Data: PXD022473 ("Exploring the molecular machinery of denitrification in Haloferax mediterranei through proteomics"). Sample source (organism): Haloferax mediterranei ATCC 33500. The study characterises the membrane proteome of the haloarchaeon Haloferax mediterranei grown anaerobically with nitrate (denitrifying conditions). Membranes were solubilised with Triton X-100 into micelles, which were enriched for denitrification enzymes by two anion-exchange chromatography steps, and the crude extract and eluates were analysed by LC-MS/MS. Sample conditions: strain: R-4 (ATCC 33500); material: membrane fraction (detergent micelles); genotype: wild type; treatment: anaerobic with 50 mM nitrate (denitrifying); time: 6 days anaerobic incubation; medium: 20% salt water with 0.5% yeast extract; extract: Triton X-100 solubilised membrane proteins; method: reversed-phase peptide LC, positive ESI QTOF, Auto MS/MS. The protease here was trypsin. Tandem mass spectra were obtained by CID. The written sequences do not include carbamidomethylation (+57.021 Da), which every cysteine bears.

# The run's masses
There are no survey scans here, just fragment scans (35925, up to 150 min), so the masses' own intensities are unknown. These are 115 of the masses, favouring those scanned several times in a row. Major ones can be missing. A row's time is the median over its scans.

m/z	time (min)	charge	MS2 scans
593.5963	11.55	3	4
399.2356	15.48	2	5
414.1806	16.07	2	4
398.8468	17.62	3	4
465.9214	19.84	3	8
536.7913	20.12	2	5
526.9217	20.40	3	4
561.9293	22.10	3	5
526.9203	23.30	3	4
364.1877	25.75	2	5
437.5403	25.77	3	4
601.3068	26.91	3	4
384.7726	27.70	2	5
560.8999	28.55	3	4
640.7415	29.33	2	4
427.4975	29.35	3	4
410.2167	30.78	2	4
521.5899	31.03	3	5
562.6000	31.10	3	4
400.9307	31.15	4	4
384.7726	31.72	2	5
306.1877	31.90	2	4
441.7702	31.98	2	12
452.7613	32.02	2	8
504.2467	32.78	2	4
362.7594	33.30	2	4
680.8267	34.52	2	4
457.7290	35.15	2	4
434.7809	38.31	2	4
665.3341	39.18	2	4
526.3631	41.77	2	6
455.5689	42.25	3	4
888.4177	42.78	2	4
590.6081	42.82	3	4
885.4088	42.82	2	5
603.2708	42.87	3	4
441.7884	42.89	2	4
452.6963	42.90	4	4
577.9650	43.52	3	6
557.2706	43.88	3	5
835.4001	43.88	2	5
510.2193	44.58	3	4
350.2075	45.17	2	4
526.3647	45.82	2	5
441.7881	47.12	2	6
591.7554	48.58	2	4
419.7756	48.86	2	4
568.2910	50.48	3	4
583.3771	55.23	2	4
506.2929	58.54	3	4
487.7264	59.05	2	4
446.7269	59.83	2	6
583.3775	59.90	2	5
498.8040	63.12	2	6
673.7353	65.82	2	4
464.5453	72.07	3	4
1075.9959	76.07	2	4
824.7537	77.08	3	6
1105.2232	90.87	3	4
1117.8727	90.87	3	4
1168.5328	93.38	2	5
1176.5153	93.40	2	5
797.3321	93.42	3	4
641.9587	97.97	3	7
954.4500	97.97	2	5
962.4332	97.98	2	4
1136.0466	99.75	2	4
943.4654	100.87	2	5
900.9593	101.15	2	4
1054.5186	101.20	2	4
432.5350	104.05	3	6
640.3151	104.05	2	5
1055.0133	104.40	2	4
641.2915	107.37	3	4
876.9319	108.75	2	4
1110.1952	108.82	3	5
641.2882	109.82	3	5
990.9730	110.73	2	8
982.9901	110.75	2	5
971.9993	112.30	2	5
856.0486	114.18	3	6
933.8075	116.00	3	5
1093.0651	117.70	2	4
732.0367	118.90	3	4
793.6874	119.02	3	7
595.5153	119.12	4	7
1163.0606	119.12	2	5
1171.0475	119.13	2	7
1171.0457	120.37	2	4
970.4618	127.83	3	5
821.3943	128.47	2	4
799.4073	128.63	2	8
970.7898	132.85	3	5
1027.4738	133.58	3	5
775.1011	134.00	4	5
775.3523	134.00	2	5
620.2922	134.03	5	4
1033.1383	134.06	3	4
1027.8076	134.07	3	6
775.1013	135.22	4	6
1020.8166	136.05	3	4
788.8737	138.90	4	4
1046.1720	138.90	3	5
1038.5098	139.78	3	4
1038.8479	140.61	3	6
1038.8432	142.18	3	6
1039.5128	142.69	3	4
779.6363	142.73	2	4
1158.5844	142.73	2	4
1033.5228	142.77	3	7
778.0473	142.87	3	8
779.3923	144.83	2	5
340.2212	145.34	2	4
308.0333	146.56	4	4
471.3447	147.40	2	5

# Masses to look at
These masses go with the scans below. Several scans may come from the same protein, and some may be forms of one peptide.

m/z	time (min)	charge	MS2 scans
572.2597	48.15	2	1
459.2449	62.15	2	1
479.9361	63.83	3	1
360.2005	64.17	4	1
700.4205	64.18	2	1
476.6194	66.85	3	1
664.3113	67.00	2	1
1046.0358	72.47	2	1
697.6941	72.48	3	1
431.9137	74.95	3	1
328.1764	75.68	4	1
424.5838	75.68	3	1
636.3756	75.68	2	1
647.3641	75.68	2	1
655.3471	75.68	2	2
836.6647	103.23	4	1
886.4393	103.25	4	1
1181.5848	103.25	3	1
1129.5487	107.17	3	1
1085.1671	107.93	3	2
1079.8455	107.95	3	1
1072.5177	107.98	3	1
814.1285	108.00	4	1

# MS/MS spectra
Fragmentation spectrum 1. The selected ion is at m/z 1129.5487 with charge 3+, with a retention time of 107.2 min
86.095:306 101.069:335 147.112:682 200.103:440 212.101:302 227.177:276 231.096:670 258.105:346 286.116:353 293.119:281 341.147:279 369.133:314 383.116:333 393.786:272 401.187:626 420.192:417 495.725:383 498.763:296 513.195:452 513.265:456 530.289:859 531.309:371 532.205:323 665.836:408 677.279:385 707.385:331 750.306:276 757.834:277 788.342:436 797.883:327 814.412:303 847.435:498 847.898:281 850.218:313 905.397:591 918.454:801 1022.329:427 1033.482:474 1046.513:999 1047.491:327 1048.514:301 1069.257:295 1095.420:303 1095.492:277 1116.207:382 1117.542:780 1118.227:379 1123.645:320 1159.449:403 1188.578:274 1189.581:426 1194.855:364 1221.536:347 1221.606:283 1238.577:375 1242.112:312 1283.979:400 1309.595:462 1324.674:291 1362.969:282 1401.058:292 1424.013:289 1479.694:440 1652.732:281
Assigned peaks:
Imm-L/I 86.095
Imm-Q 101.069
internal AAG 200.103
a2 231.096
internal AGE 258.105
b3-H2O 369.133
b5-H2O 513.195
y4-NH3 513.265
y4 530.289
b8 905.397
y8 918.454
y10 1046.513
y11 1117.542
y12 1188.578
b11-NH3 1221.536
b11 1238.577
b12 1309.595
b14 1479.694
Likeliest peptide: EEQGSFQVGYLAGLLTTQEFAAGAGETTPDKK[+43.0058]
Conf.: 25%
Other candidates: EEQGSFQVGYLAGLLTTQEFAAGAGETTPDK[+43.0058]K (confidence 15%)
From: ABC transporter (HFX_1477, I3R4M5), if the peptide is right

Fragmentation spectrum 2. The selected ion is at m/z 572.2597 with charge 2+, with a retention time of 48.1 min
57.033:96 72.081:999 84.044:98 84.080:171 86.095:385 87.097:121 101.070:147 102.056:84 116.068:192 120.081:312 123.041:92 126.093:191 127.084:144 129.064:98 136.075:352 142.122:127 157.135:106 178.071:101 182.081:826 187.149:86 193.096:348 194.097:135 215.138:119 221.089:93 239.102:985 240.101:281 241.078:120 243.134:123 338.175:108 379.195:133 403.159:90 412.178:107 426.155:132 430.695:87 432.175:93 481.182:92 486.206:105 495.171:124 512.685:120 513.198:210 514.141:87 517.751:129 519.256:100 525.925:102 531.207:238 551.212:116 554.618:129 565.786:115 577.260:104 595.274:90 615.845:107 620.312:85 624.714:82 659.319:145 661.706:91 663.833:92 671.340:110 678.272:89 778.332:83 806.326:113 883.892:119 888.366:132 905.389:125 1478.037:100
Assigned peaks:
Imm-V 72.081
Imm-E-H2O 84.044
Imm-Q 101.070
a1 102.056
Imm-F 120.081
Imm-Y 136.075
y1 182.081
y2 239.102
b2-H2O 241.078
y3 338.175
b4-H2O 426.155
b5-H2O 513.198
b5 531.207
b6 678.272
a7 778.332
b7 806.326
b8-NH3 888.366
b8 905.389
Likeliest peptide: EEQGSFQVGY
Conf.: 90%
From: ABC transporter (HFX_1477, I3R4M5)

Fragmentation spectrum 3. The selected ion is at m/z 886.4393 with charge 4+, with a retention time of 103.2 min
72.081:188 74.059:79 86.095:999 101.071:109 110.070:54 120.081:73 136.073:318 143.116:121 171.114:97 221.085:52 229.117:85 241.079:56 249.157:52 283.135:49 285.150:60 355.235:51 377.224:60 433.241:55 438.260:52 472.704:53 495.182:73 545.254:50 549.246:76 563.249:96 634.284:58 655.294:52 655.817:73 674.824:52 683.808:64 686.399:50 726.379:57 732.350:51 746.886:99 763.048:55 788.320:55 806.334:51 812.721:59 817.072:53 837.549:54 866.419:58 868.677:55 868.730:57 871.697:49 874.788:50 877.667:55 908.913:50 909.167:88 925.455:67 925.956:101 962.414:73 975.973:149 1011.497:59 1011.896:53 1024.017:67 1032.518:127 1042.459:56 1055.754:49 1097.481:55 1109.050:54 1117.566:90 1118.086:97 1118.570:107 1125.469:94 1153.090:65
Assigned peaks:
Imm-V 72.081
Imm-T 74.059
Imm-L/I 86.095
Imm-Q 101.071
Imm-F 120.081
Imm-Y 136.073
internal GL-CO 143.116
internal GL 171.114
b2-H2O 241.079
internal LAGL 355.235
internal VGYL 433.241
y5 686.399
y20+++ 726.379
b7-H2O 788.320
b7 806.334
y16-NH3++ 866.419
y17++ 925.455
y17++ isotope 925.956
b9 962.414
y18++ 975.973
y19-NH3++ 1024.017
y19++ 1032.518
a10 1097.481
y21-NH3++ 1109.050
y21++ 1117.566
b10 1125.469
y22++ 1153.090
Likeliest peptide: EEQGSFQVGYLAGLLTTQEFAAGAGETTPDKK[+43.0058]R
Conf.: 20%
Other candidates: EEQGSFQVGYLAGLLTTQEFAAGAGETTPDK[+43.0058]KR (confidence 15%)
From: ABC transporter (HFX_1477, I3R4M5), if the peptide is right

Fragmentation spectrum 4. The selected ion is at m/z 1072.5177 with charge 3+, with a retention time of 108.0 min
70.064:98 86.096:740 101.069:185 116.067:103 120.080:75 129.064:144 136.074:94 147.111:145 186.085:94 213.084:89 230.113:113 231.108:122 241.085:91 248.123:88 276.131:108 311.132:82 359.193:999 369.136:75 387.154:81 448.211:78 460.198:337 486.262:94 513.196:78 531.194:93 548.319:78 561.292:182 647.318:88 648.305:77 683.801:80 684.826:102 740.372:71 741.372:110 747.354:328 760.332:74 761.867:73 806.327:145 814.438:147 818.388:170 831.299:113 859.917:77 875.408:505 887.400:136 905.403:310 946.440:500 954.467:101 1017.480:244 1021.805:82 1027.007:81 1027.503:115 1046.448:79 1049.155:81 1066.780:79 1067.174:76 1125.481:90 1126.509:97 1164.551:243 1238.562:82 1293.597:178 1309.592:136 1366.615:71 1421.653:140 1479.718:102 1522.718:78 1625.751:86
Relative to scan 2, this peptide measures about 2072.03 Da heavier. The peaks in common include that scan's b5, b7 and b8.
Assigned peaks:
Imm-P 70.064
Imm-L/I 86.096
Imm-F 120.080
Imm-Y 136.074
y1 147.111
internal QG 186.085
internal TQ 230.113
b2-H2O 241.085
y3 359.193
b3-H2O 369.136
b3 387.154
b5-H2O 513.196
b5 531.194
y5 561.292
y7 747.354
y15++ 761.867
b7 806.327
y8 818.388
y17-H2O++ 859.917
y9 875.408
b8-H2O 887.400
b8 905.403
y10 946.440
y11 1017.480
b10 1125.481
y12 1164.551
b11 1238.562
y13 1293.597
b12 1309.592
b13 1366.615
y14 1421.653
b14 1479.718
y15 1522.718
Likeliest peptide: EEQGSFQVGYLAGLLTTQEFAAGAGETTPDK
Conf.: 99%
From: ABC transporter (HFX_1477, I3R4M5)

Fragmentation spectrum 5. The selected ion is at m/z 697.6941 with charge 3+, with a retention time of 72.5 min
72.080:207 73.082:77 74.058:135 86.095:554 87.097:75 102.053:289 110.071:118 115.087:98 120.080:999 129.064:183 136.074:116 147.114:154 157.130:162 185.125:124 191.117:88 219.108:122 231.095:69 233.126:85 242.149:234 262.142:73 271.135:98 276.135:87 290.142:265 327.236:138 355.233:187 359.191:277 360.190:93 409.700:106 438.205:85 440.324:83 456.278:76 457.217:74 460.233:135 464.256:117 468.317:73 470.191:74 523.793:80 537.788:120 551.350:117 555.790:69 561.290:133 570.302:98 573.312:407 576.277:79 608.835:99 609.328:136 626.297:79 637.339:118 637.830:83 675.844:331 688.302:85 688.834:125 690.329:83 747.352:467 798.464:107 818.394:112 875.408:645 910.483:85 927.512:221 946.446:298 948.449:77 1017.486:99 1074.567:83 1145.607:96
Against scan 4, this peptide measures about 1124.47 Da lighter. Recurring here: scan 4's y1, y3, y5, y7, y8, y9, y10 and y11. Moved by the same mass: scan 4's b12 to 185.125 (b2 here), b13 to 242.149 (b3 here).
Assigned peaks:
Imm-L/I 86.095
Imm-E 102.053
Imm-F 120.080
y1 147.114
a2 157.130
b2 185.125
internal ET 231.095
b3 242.149
y2 262.142
a4 327.236
b4 355.233
y3 359.191
y8++ 409.700
y9++ 438.205
a5 440.324
y4 460.233
b5 468.317
b6-H2O 551.350
y5 561.290
y6 690.329
y7 747.352
b8 798.464
y8 818.394
y9 875.408
b9-NH3 910.483
b9 927.512
y10 946.446
y11 1017.486
b10 1074.567
b11 1145.607
Likeliest peptide: LAGLLTTQEFAAGAGETTPDK
Conf.: 99%
From: ABC transporter (HFX_1477, I3R4M5)

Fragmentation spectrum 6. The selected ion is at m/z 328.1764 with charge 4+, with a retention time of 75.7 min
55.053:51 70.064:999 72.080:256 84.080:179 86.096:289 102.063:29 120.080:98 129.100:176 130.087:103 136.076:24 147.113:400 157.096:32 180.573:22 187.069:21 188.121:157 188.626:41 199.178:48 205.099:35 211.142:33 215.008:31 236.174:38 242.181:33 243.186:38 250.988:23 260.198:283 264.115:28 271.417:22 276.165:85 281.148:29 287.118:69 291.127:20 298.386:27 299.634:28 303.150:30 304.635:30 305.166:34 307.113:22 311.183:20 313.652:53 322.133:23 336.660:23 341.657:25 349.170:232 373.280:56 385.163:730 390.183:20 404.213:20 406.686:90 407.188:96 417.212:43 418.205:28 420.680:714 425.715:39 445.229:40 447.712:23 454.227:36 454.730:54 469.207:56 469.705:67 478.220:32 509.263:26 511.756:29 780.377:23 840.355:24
Assigned peaks:
Imm-P 70.064
Imm-V 72.080
Imm-K-NH3 84.080
Imm-L/I 86.096
Imm-F 120.080
a2 129.100
y1-NH3 130.087
y1 147.113
b2 157.096
internal GF 205.099
internal PL 211.142
y2 260.198
a3 276.165
y3 373.280
y8-NH3++ 417.212
y8++ 425.715
y9-H2O++ 445.229
y9++ 454.227
b9 840.355
Likeliest peptide: VGFVGGVDAPLIK and a calcium ion in place of two protons (+37.947 Da), position not fixed by the fragments
Conf.: 90%
From: ABC transporter (HFX_1477, I3R4M5)

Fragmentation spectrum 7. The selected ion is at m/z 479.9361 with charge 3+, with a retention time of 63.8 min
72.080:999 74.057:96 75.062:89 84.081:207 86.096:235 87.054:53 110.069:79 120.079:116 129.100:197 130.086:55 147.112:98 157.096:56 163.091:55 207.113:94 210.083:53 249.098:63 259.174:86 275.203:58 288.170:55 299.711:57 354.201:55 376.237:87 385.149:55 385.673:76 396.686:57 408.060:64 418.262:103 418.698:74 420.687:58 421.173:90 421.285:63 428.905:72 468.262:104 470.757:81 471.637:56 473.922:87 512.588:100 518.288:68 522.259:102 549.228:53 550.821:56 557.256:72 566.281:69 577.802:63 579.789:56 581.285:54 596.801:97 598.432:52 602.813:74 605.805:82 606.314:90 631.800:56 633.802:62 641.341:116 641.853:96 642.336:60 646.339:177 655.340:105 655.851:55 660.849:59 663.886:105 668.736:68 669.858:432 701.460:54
Assigned peaks:
Imm-V 72.080
Imm-K-NH3 84.081
Imm-L/I 86.096
Imm-F 120.079
a2 129.100
y1-NH3 130.086
y1 147.112
b2 157.096
y2 275.203
y5++ 299.711
p-H2O+++ 473.922
y10++ 518.288
y5 598.432
y12++ 641.341
b13++ 646.339
y13-H2O++ 660.849
y13++ 669.858
Likeliest peptide: VGFVGGVDAPLIKK, carrying a potassium ion in place of a proton (+37.956 Da) at an undetermined site
Conf.: 35%
From: ABC transporter (HFX_1477, I3R4M5), if the peptide is right

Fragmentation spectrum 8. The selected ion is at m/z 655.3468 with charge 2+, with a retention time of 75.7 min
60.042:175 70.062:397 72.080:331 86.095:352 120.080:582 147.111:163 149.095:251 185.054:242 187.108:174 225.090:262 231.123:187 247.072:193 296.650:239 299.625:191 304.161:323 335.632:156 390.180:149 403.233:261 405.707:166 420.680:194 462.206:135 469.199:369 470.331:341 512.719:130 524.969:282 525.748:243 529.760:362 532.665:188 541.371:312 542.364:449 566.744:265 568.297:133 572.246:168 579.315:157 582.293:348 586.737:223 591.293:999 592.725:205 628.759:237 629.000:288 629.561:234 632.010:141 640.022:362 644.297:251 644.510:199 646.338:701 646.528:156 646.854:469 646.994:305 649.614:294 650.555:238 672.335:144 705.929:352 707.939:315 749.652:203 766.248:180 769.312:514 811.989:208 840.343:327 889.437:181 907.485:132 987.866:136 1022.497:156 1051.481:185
Assigned peaks: none made
Likeliest peptide: no confident match

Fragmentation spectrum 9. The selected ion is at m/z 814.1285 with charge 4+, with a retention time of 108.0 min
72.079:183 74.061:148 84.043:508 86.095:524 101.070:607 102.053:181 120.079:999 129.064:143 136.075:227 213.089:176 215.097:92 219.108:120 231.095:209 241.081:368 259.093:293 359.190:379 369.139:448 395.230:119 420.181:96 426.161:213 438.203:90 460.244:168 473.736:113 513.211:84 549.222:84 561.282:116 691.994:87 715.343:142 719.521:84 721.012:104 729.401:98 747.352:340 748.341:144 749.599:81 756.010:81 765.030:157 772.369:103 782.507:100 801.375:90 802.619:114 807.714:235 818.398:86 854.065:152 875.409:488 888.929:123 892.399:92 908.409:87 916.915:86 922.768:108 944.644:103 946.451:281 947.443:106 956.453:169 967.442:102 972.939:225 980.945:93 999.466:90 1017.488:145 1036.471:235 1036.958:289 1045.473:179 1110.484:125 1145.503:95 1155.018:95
Assigned peaks:
Imm-V 72.079
y1++ 74.061
Imm-L/I 86.095
Imm-Q 101.070
a1 102.053
Imm-F 120.079
Imm-Y 136.075
internal PD 213.089
a2 231.095
b2-H2O 241.081
b2 259.093
y3 359.190
b3-H2O 369.139
b4-H2O 426.161
y9++ 438.203
y4 460.244
y10++ 473.736
y5 561.282
y7 747.352
y8-NH3 801.375
y8 818.398
y9 875.409
y10 946.451
y19++ 972.939
y11-H2O 999.466
y11 1017.488
Likeliest peptide: EEQGSFQVGYLAGLLTTQEFAAGAGETTPDK plus a calcium ion in place of two protons (+37.947 Da), site not determined
Conf.: 40%
From: ABC transporter (HFX_1477, I3R4M5), if the peptide is right

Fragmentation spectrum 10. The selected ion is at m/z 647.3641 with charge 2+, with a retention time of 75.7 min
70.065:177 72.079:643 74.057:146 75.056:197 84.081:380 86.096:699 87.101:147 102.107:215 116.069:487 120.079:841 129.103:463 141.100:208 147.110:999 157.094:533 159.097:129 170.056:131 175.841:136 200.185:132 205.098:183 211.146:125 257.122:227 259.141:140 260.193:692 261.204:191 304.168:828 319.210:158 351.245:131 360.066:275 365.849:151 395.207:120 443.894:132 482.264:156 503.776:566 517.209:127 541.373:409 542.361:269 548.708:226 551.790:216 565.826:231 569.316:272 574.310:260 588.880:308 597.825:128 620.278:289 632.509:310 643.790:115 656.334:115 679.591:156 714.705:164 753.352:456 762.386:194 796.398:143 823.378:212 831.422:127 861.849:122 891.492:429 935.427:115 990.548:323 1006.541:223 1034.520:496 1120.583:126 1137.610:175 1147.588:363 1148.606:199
Against scan 6, this peptide measures about 15.96 Da lighter. Recurring here: scan 6's b2, y1 and y2.
Assigned peaks:
Imm-P 70.065
Imm-V 72.079
Imm-K-NH3 84.081
Imm-L/I 86.096
Imm-F 120.079
a2 129.103
y1 147.110
b2 157.094
internal GF 205.098
y2 260.193
b3 304.168
y5 541.373
y11++ 569.316
y12++ 597.825
b8 753.352
y9 891.492
y10 990.548
b11 1034.520
y11-NH3 1120.583
y11 1137.610
b12 1147.588
Likeliest peptide: VGFVGGVDAPLIK with a sodium ion in place of a proton (+21.982 Da); the site is not settled
Conf.: 90%
From: ABC transporter (HFX_1477, I3R4M5)

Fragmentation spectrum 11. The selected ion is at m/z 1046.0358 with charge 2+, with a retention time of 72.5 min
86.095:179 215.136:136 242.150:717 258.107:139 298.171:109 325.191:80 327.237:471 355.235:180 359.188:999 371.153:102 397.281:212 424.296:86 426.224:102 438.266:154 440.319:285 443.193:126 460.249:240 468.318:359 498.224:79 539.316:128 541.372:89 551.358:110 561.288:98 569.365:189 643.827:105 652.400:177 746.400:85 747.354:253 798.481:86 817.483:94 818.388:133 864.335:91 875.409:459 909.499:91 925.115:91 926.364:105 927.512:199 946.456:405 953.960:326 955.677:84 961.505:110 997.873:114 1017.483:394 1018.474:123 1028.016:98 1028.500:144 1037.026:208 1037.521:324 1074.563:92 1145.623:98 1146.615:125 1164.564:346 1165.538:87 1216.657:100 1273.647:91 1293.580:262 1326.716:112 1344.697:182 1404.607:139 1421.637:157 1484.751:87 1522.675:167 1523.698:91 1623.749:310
Same neutral mass as scan 5, in a different charge state and at about the same time. The peaks in common include scan 5's b11, y3, y5, y7, y8, y9, y10 and y11.
Assigned peaks:
Imm-L/I 86.095
b3 242.150
internal QE 258.107
a4 327.237
b4 355.235
y3 359.188
y4 460.249
b5 468.318
a6 541.372
b6-H2O 551.358
y5 561.288
b6 569.365
b7-H2O 652.400
y7 747.354
b8 798.481
y8 818.388
y9 875.409
b9-H2O 909.499
b9 927.512
y10 946.456
y19++ 953.960
y11 1017.483
p-H2O++ 1037.026
p-NH3++ 1037.521
b10 1074.563
b11 1145.623
y12 1164.564
b12 1216.657
y13 1293.580
b14-H2O 1326.716
b14 1344.697
y14-NH3 1404.607
y14 1421.637
y15 1522.675
y16 1623.749
Likeliest peptide: LAGLLTTQEFAAGAGETTPDK
Conf.: 99%
From: ABC transporter (HFX_1477, I3R4M5)

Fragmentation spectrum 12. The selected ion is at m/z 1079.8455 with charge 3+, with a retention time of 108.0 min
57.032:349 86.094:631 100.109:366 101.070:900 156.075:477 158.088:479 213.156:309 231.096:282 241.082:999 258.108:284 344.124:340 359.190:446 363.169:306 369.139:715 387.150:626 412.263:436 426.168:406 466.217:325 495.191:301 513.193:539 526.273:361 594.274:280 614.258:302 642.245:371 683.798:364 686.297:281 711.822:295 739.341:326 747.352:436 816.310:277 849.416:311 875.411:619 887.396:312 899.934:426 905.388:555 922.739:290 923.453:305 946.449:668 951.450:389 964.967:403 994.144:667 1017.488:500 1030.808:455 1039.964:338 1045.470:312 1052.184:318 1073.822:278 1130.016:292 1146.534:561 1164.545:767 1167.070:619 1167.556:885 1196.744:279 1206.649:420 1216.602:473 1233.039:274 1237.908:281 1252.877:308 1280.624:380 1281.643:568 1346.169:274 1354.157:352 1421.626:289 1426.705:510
Assigned peaks:
Imm-L/I 86.094
Imm-Q 101.070
a2 231.096
b2-H2O 241.082
internal EQ 258.108
y3 359.190
internal SFQ 363.169
b3-H2O 369.139
b3 387.150
b4-H2O 426.168
b5-H2O 513.193
y7 747.352
y9 875.411
b8-H2O 887.396
b8 905.388
y10 946.449
y19++ 964.967
y11 1017.488
y12-H2O 1146.534
y12 1164.545
y23++ 1167.070
y24++ 1216.602
y25++ 1280.624
y26++ 1354.157
Likeliest peptide: EEQGSFQVGYLAGLLTTQEFAAGAGETTPDK + a sodium ion in place of a proton (+21.982 Da) (site open)
Conf.: 40%
From: ABC transporter (HFX_1477, I3R4M5), if the peptide is right

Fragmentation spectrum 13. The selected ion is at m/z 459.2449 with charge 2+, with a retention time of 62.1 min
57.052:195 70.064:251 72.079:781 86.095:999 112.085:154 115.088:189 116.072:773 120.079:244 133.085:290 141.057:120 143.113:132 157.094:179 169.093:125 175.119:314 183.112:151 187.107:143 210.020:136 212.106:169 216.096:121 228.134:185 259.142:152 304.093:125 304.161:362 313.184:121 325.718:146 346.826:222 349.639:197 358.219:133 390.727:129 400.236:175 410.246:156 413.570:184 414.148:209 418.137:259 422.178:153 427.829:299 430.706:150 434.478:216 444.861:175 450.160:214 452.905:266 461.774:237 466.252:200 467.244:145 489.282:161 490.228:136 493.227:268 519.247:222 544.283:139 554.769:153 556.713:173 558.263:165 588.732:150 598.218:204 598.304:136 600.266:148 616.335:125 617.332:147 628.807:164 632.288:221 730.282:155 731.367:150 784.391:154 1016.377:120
Assigned peaks:
Imm-P 70.064
Imm-V 72.079
y1 116.072
Imm-F 120.079
b2 157.094
y2 187.107
b3 304.161
internal VGGV 313.184
b7 616.335
b8 731.367
b9-H2O 784.391
Likeliest peptide: VGFVGGVDAP
Conf.: 90%
From: ABC transporter (HFX_1477, I3R4M5)

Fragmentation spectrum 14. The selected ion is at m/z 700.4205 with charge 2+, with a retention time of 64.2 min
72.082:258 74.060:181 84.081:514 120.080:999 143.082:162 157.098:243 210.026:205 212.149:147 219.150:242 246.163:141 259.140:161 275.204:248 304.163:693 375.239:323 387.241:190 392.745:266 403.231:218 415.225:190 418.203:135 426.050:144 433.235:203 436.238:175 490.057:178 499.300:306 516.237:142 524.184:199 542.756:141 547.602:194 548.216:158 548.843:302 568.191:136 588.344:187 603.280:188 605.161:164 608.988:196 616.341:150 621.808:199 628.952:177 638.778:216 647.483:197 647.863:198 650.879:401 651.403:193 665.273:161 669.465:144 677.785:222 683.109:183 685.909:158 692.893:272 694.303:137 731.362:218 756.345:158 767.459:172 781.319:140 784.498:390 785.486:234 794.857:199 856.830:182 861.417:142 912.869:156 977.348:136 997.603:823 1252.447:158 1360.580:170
Relative to scan 13, the neutral mass is about 482.35 Da heavier. The peaks in common include that scan's b2, b3, b7 and b8. Moved by the same mass: that scan's y2 to 669.465 (y6 here).
Assigned peaks:
Imm-V 72.082
Imm-K-NH3 84.081
Imm-F 120.080
b2 157.098
y2 275.204
b3 304.163
a4 375.239
y7++ 392.745
b4 403.231
y10++ 499.300
y11++ 548.843
a7 588.344
b7 616.341
y13++ 650.879
y6 669.465
b8 731.362
y7-NH3 767.459
y7 784.498
y10 997.603
Likeliest peptide: VGFVGGVDAPLIKK
Conf.: 99%
From: ABC transporter (HFX_1477, I3R4M5)

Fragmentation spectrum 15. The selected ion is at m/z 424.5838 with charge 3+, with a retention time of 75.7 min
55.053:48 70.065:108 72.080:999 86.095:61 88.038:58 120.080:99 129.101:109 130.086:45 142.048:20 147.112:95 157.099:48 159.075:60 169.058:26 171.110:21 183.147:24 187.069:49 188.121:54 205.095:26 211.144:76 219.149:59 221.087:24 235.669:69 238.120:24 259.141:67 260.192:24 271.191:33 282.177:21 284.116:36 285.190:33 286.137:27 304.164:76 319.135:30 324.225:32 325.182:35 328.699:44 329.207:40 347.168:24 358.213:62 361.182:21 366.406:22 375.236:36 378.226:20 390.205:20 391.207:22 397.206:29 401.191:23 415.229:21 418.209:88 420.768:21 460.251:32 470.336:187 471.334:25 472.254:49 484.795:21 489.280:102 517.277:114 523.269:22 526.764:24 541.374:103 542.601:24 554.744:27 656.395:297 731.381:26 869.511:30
Compared with scan 10, this peptide measures about 21.98 Da lighter. The peaks in common include scan 10's b2, b3, y1, y2 and y5. Moved by the same mass: scan 10's b8 to 731.381, y9 to 869.511.
Assigned peaks:
Imm-P 70.065
Imm-V 72.080
Imm-L/I 86.095
Imm-D 88.038
Imm-F 120.080
a2 129.101
y1-NH3 130.086
y1 147.112
b2 157.099
internal PL-CO 183.147
internal GF 205.095
internal PL 211.144
y4++ 235.669
y2 260.192
y5++ 271.191
b3 304.164
y6++ 328.699
internal DAPL 397.206
b5 460.251
y4 470.336
y10++ 484.795
a6 489.280
b6 517.277
y5 541.374
y6 656.395
b8 731.381
y9 869.511
Likeliest peptide: VGFVGGVDAPLIK
Conf.: 99%
From: ABC transporter (HFX_1477, I3R4M5)

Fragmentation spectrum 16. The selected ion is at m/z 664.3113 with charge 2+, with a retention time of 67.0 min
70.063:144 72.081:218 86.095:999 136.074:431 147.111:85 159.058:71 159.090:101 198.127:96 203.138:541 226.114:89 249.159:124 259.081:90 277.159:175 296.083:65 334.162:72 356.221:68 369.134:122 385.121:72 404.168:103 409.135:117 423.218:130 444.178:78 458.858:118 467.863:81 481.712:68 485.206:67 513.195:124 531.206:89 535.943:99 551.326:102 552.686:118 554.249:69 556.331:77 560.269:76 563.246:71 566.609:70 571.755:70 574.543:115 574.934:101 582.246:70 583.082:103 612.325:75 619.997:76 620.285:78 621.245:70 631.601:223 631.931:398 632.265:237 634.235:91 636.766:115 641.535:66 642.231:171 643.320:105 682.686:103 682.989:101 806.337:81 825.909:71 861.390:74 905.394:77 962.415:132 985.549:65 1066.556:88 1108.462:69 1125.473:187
Relative to scan 2, the neutral mass is about 184.10 Da heavier. Shared peaks include that scan's b5, b7 and b8.
Assigned peaks:
Imm-V 72.081
Imm-L/I 86.095
Imm-Y 136.074
y2 203.138
b3-H2O 369.134
y4 423.218
b4 444.178
b5-H2O 513.195
b5 531.206
b7 806.337
b8 905.394
b9 962.415
b10-NH3 1108.462
b10 1125.473
Likeliest peptide: EEQGSFQVGYLA
Conf.: 99%
From: ABC transporter (HFX_1477, I3R4M5)

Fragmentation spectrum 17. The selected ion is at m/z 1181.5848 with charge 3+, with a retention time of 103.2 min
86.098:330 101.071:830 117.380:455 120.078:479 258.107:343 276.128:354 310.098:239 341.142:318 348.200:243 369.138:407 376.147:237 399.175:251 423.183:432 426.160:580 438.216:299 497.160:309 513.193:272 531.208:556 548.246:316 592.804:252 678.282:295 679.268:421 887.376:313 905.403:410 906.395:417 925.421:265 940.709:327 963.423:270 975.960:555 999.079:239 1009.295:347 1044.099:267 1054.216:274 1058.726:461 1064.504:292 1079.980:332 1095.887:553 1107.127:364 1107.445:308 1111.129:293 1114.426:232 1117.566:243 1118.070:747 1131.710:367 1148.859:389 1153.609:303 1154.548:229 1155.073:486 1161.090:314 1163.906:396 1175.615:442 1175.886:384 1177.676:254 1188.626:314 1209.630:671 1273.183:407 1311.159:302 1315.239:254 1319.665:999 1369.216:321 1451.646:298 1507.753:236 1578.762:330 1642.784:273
Assigned peaks: none made
Likeliest peptide: no reliable match

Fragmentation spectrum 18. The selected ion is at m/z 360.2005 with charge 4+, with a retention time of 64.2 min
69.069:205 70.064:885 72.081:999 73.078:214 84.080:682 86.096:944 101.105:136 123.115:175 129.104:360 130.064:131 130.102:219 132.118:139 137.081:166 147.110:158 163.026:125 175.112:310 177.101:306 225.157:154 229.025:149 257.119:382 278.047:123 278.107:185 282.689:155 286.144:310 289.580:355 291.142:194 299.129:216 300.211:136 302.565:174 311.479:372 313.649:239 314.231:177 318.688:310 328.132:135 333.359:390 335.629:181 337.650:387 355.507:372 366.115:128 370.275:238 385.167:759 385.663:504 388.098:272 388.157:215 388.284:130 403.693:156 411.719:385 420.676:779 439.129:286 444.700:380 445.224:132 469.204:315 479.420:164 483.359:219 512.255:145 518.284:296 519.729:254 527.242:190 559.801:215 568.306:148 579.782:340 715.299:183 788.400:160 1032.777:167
Assigned peaks: none made
Likeliest peptide: unassigned

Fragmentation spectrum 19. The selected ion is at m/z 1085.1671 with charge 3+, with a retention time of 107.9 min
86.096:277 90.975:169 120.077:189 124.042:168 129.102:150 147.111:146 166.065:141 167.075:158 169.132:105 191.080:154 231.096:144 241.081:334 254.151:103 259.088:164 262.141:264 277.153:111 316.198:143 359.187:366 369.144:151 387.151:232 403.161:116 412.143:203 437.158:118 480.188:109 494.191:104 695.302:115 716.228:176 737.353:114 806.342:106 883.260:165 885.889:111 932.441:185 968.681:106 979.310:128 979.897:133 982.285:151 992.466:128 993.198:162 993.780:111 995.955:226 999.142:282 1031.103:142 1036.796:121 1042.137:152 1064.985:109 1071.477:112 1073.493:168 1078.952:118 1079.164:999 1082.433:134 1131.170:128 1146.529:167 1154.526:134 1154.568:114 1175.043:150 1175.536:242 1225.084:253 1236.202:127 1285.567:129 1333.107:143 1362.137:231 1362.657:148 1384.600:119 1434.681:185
Assigned peaks:
Imm-L/I 86.096
y1-H2O 129.102
y1 147.111
a2 231.096
b2-H2O 241.081
b2 259.088
y2 262.141
y3 359.187
b3-H2O 369.144
b3 387.151
b7 806.342
y30+++ 1042.137
y21++ 1064.985
p-H2O+++ 1079.164
y22++ 1146.529
y23++ 1175.043
y23++ isotope 1175.536
y26++ 1362.137
Likeliest peptide: EEQGSFQVGYLAGLLTTQEFAAGAGETTPDK with a calcium ion in place of two protons (+37.947 Da); the site is not settled
Conf.: 35%
From: ABC transporter (HFX_1477, I3R4M5), if the peptide is right

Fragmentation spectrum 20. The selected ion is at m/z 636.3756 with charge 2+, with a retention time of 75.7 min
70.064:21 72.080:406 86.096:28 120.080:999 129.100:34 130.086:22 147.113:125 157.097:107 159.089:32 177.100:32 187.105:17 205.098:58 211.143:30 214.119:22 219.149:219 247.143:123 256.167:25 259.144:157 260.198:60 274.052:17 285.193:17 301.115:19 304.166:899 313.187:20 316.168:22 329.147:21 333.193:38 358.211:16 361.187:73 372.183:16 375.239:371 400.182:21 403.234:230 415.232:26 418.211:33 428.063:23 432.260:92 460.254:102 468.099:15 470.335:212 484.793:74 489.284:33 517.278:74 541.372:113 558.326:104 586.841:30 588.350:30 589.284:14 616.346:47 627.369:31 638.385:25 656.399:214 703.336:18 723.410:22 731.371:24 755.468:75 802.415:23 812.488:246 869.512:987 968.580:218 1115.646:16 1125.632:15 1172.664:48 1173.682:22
The same neutral mass as scan 15, in a different charge state and at about the same time. The peaks in common include that scan's b8, y1, y2, y4, y5, y6, y9 and y10++.
Assigned peaks:
Imm-P 70.064
Imm-V 72.080
Imm-L/I 86.096
Imm-F 120.080
a2 129.100
y1-NH3 130.086
y1 147.113
b2 157.097
internal GF 205.098
internal PL 211.143
internal VGG 214.119
internal FV-CO 219.149
internal FV 247.143
y2 260.198
b3 304.166
internal VGGV 313.187
internal GGVD 329.147
internal GFVG 361.187
a4 375.239
b4 403.234
a5 432.260
b5 460.254
y4 470.335
y10++ 484.793
a6 489.284
b6 517.278
y5 541.372
y11++ 558.326
y12++ 586.841
a7 588.350
b7 616.346
p-H2O++ 627.369
y6-H2O 638.385
y6 656.399
b8 731.371
y7 755.468
b9 802.415
y8 812.488
y9 869.512
y10 968.580
y11 1115.646
b12 1125.632
y12 1172.664
Likeliest peptide: VGFVGGVDAPLIK
Conf.: 99%
From: ABC transporter (HFX_1477, I3R4M5)

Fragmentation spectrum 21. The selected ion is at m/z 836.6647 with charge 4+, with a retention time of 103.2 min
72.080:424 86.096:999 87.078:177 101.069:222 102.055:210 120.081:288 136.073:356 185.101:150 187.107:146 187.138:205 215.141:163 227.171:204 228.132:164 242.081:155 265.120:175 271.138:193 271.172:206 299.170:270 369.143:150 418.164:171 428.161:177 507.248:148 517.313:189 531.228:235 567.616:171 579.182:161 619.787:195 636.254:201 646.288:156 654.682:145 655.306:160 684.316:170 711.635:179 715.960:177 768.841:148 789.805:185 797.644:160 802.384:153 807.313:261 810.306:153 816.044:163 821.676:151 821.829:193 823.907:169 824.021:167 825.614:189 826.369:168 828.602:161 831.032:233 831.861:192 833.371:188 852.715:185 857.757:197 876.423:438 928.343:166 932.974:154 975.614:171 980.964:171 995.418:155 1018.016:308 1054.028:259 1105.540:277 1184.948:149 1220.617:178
Assigned peaks:
Imm-V 72.080
Imm-L/I 86.096
a1 102.055
Imm-F 120.081
Imm-Y 136.073
y3-NH3++ 187.107
internal AAGA 271.138
b3-H2O 369.143
y17++ 876.423
y18++ 932.974
y20++ 1018.016
Likeliest peptide: EEQGSFQVGYLAGLLTTQEFAAGAGETTPDKK
Conf.: 40%
From: ABC transporter (HFX_1477, I3R4M5), if the peptide is right

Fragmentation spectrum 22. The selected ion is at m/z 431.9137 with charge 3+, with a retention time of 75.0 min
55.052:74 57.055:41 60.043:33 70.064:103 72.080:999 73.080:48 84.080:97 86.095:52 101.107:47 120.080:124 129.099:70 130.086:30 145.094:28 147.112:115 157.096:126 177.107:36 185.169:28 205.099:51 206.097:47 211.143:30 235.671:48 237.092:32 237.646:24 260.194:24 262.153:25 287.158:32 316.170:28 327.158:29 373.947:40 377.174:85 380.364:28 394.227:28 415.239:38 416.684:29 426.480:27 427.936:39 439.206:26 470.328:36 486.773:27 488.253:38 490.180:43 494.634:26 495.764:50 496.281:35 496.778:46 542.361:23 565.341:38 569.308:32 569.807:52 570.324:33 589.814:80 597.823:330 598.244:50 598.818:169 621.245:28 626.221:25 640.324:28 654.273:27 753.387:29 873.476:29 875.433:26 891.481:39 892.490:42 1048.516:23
Same neutral mass as scan 10, in a different charge state. Shared peaks include that scan's b2, y1, y2, y9, y11++ and y12++.
Assigned peaks:
Imm-P 70.064
Imm-V 72.080
Imm-K-NH3 84.080
Imm-L/I 86.095
Imm-K 101.107
Imm-F 120.080
a2 129.099
y1-NH3 130.086
y1 147.112
b2 157.096
internal PL 211.143
y4++ 235.671
y2 260.194
y4 470.328
y10-H2O++ 486.773
y11++ 569.308
y12++ 597.823
y9-H2O 873.476
y9 891.481
y9 isotope 892.490
Likeliest peptide: VGFVGGVDAPLIK, carrying a sodium ion in place of a proton (+21.982 Da) at an undetermined site
Conf.: 90%
From: ABC transporter (HFX_1477, I3R4M5)

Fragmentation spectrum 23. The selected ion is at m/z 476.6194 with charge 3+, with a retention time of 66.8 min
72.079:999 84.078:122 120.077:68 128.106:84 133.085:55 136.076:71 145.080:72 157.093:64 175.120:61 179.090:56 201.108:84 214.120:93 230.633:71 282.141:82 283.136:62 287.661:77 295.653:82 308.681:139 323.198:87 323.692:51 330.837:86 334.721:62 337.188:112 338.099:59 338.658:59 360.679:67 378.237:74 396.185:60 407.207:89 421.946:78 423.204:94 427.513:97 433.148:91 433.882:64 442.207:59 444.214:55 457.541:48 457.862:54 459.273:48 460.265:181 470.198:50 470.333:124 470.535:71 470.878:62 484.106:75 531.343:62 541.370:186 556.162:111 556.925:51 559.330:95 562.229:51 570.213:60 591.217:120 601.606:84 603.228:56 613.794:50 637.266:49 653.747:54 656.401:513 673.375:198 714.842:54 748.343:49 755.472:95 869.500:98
Compared with scan 20, the neutral mass is about 156.10 Da heavier. The peaks in common include scan 20's y4, y5, y6, y7 and y9. Shifted by that mass: that scan's b3 to 460.265 (b4 here), b4 to 559.330 (b5 here), b6 to 673.375 (b7 here).
Assigned peaks:
Imm-V 72.079
b2-NH3++ 120.077
internal VGG 214.120
b4++ 230.633
b6++ 308.681
b7++ 337.188
y7++ 378.237
b4 460.265
y4 470.333
y5 541.370
b5 559.330
y6 656.401
b7 673.375
y7 755.472
y9 869.500
Likeliest peptide: RVGFVGGVDAPLIK
Conf.: 99%
From: ABC transporter (HFX_1477, I3R4M5)

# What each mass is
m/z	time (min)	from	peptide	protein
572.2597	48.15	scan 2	EEQGSFQVGY	ABC transporter (I3R4M5)
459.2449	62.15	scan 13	VGFVGGVDAP	ABC transporter (I3R4M5)
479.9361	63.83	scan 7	VGFVGGVDAPLIKK + a potassium ion in place of a proton (+37.956 Da) (site open) (only a guess)	ABC transporter (I3R4M5), if the peptide is right
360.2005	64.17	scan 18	unassigned	-
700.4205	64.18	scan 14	VGFVGGVDAPLIKK	ABC transporter (I3R4M5)
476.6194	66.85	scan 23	RVGFVGGVDAPLIK	ABC transporter (I3R4M5)
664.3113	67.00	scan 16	EEQGSFQVGYLA	ABC transporter (I3R4M5)
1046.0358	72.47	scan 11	LAGLLTTQEFAAGAGETTPDK	ABC transporter (I3R4M5)
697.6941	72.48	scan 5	LAGLLTTQEFAAGAGETTPDK	ABC transporter (I3R4M5)
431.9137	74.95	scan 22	VGFVGGVDAPLIK with a sodium ion in place of a proton (+21.982 Da) (unlocalised)	ABC transporter (I3R4M5)
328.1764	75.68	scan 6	VGFVGGVDAPLIK plus a calcium ion in place of two protons (+37.947 Da), site not determined	ABC transporter (I3R4M5)
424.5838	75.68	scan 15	VGFVGGVDAPLIK	ABC transporter (I3R4M5)
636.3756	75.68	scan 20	VGFVGGVDAPLIK	ABC transporter (I3R4M5)
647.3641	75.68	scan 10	VGFVGGVDAPLIK, carrying a sodium ion in place of a proton (+21.982 Da) at an undetermined site	ABC transporter (I3R4M5)
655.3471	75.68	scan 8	unassigned	-
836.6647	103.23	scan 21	EEQGSFQVGYLAGLLTTQEFAAGAGETTPDKK (only a guess)	ABC transporter (I3R4M5), if the peptide is right
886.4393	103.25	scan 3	EEQGSFQVGYLAGLLTTQEFAAGAGETTPDKK[+43.0058]R (only a guess)	ABC transporter (I3R4M5), if the peptide is right
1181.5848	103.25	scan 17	unassigned	-
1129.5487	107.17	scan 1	EEQGSFQVGYLAGLLTTQEFAAGAGETTPDKK[+43.0058] (only a guess)	ABC transporter (I3R4M5), if the peptide is right
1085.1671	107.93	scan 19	EEQGSFQVGYLAGLLTTQEFAAGAGETTPDK plus a calcium ion in place of two protons (+37.947 Da), site not determined (only a guess)	ABC transporter (I3R4M5), if the peptide is right
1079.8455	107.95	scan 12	EEQGSFQVGYLAGLLTTQEFAAGAGETTPDK and a sodium ion in place of a proton (+21.982 Da), position not fixed by the fragments (only a guess)	ABC transporter (I3R4M5), if the peptide is right
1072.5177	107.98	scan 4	EEQGSFQVGYLAGLLTTQEFAAGAGETTPDK	ABC transporter (I3R4M5)
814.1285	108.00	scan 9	EEQGSFQVGYLAGLLTTQEFAAGAGETTPDK plus a calcium ion in place of two protons (+37.947 Da), site not determined (only a guess)	ABC transporter (I3R4M5), if the peptide is right

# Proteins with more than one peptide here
- Scans 2, 4, 5, 6, 10, 11, 13, 14, 15, 16, 20, 22 and 23: 8 peptides of ABC transporter (HFX_1477, I3R4M5). These scans cover residues 163-193 and 195-209 of its 374 residues. Scans 1, 3, 7, 9, 12, 19 and 21 may belong here too.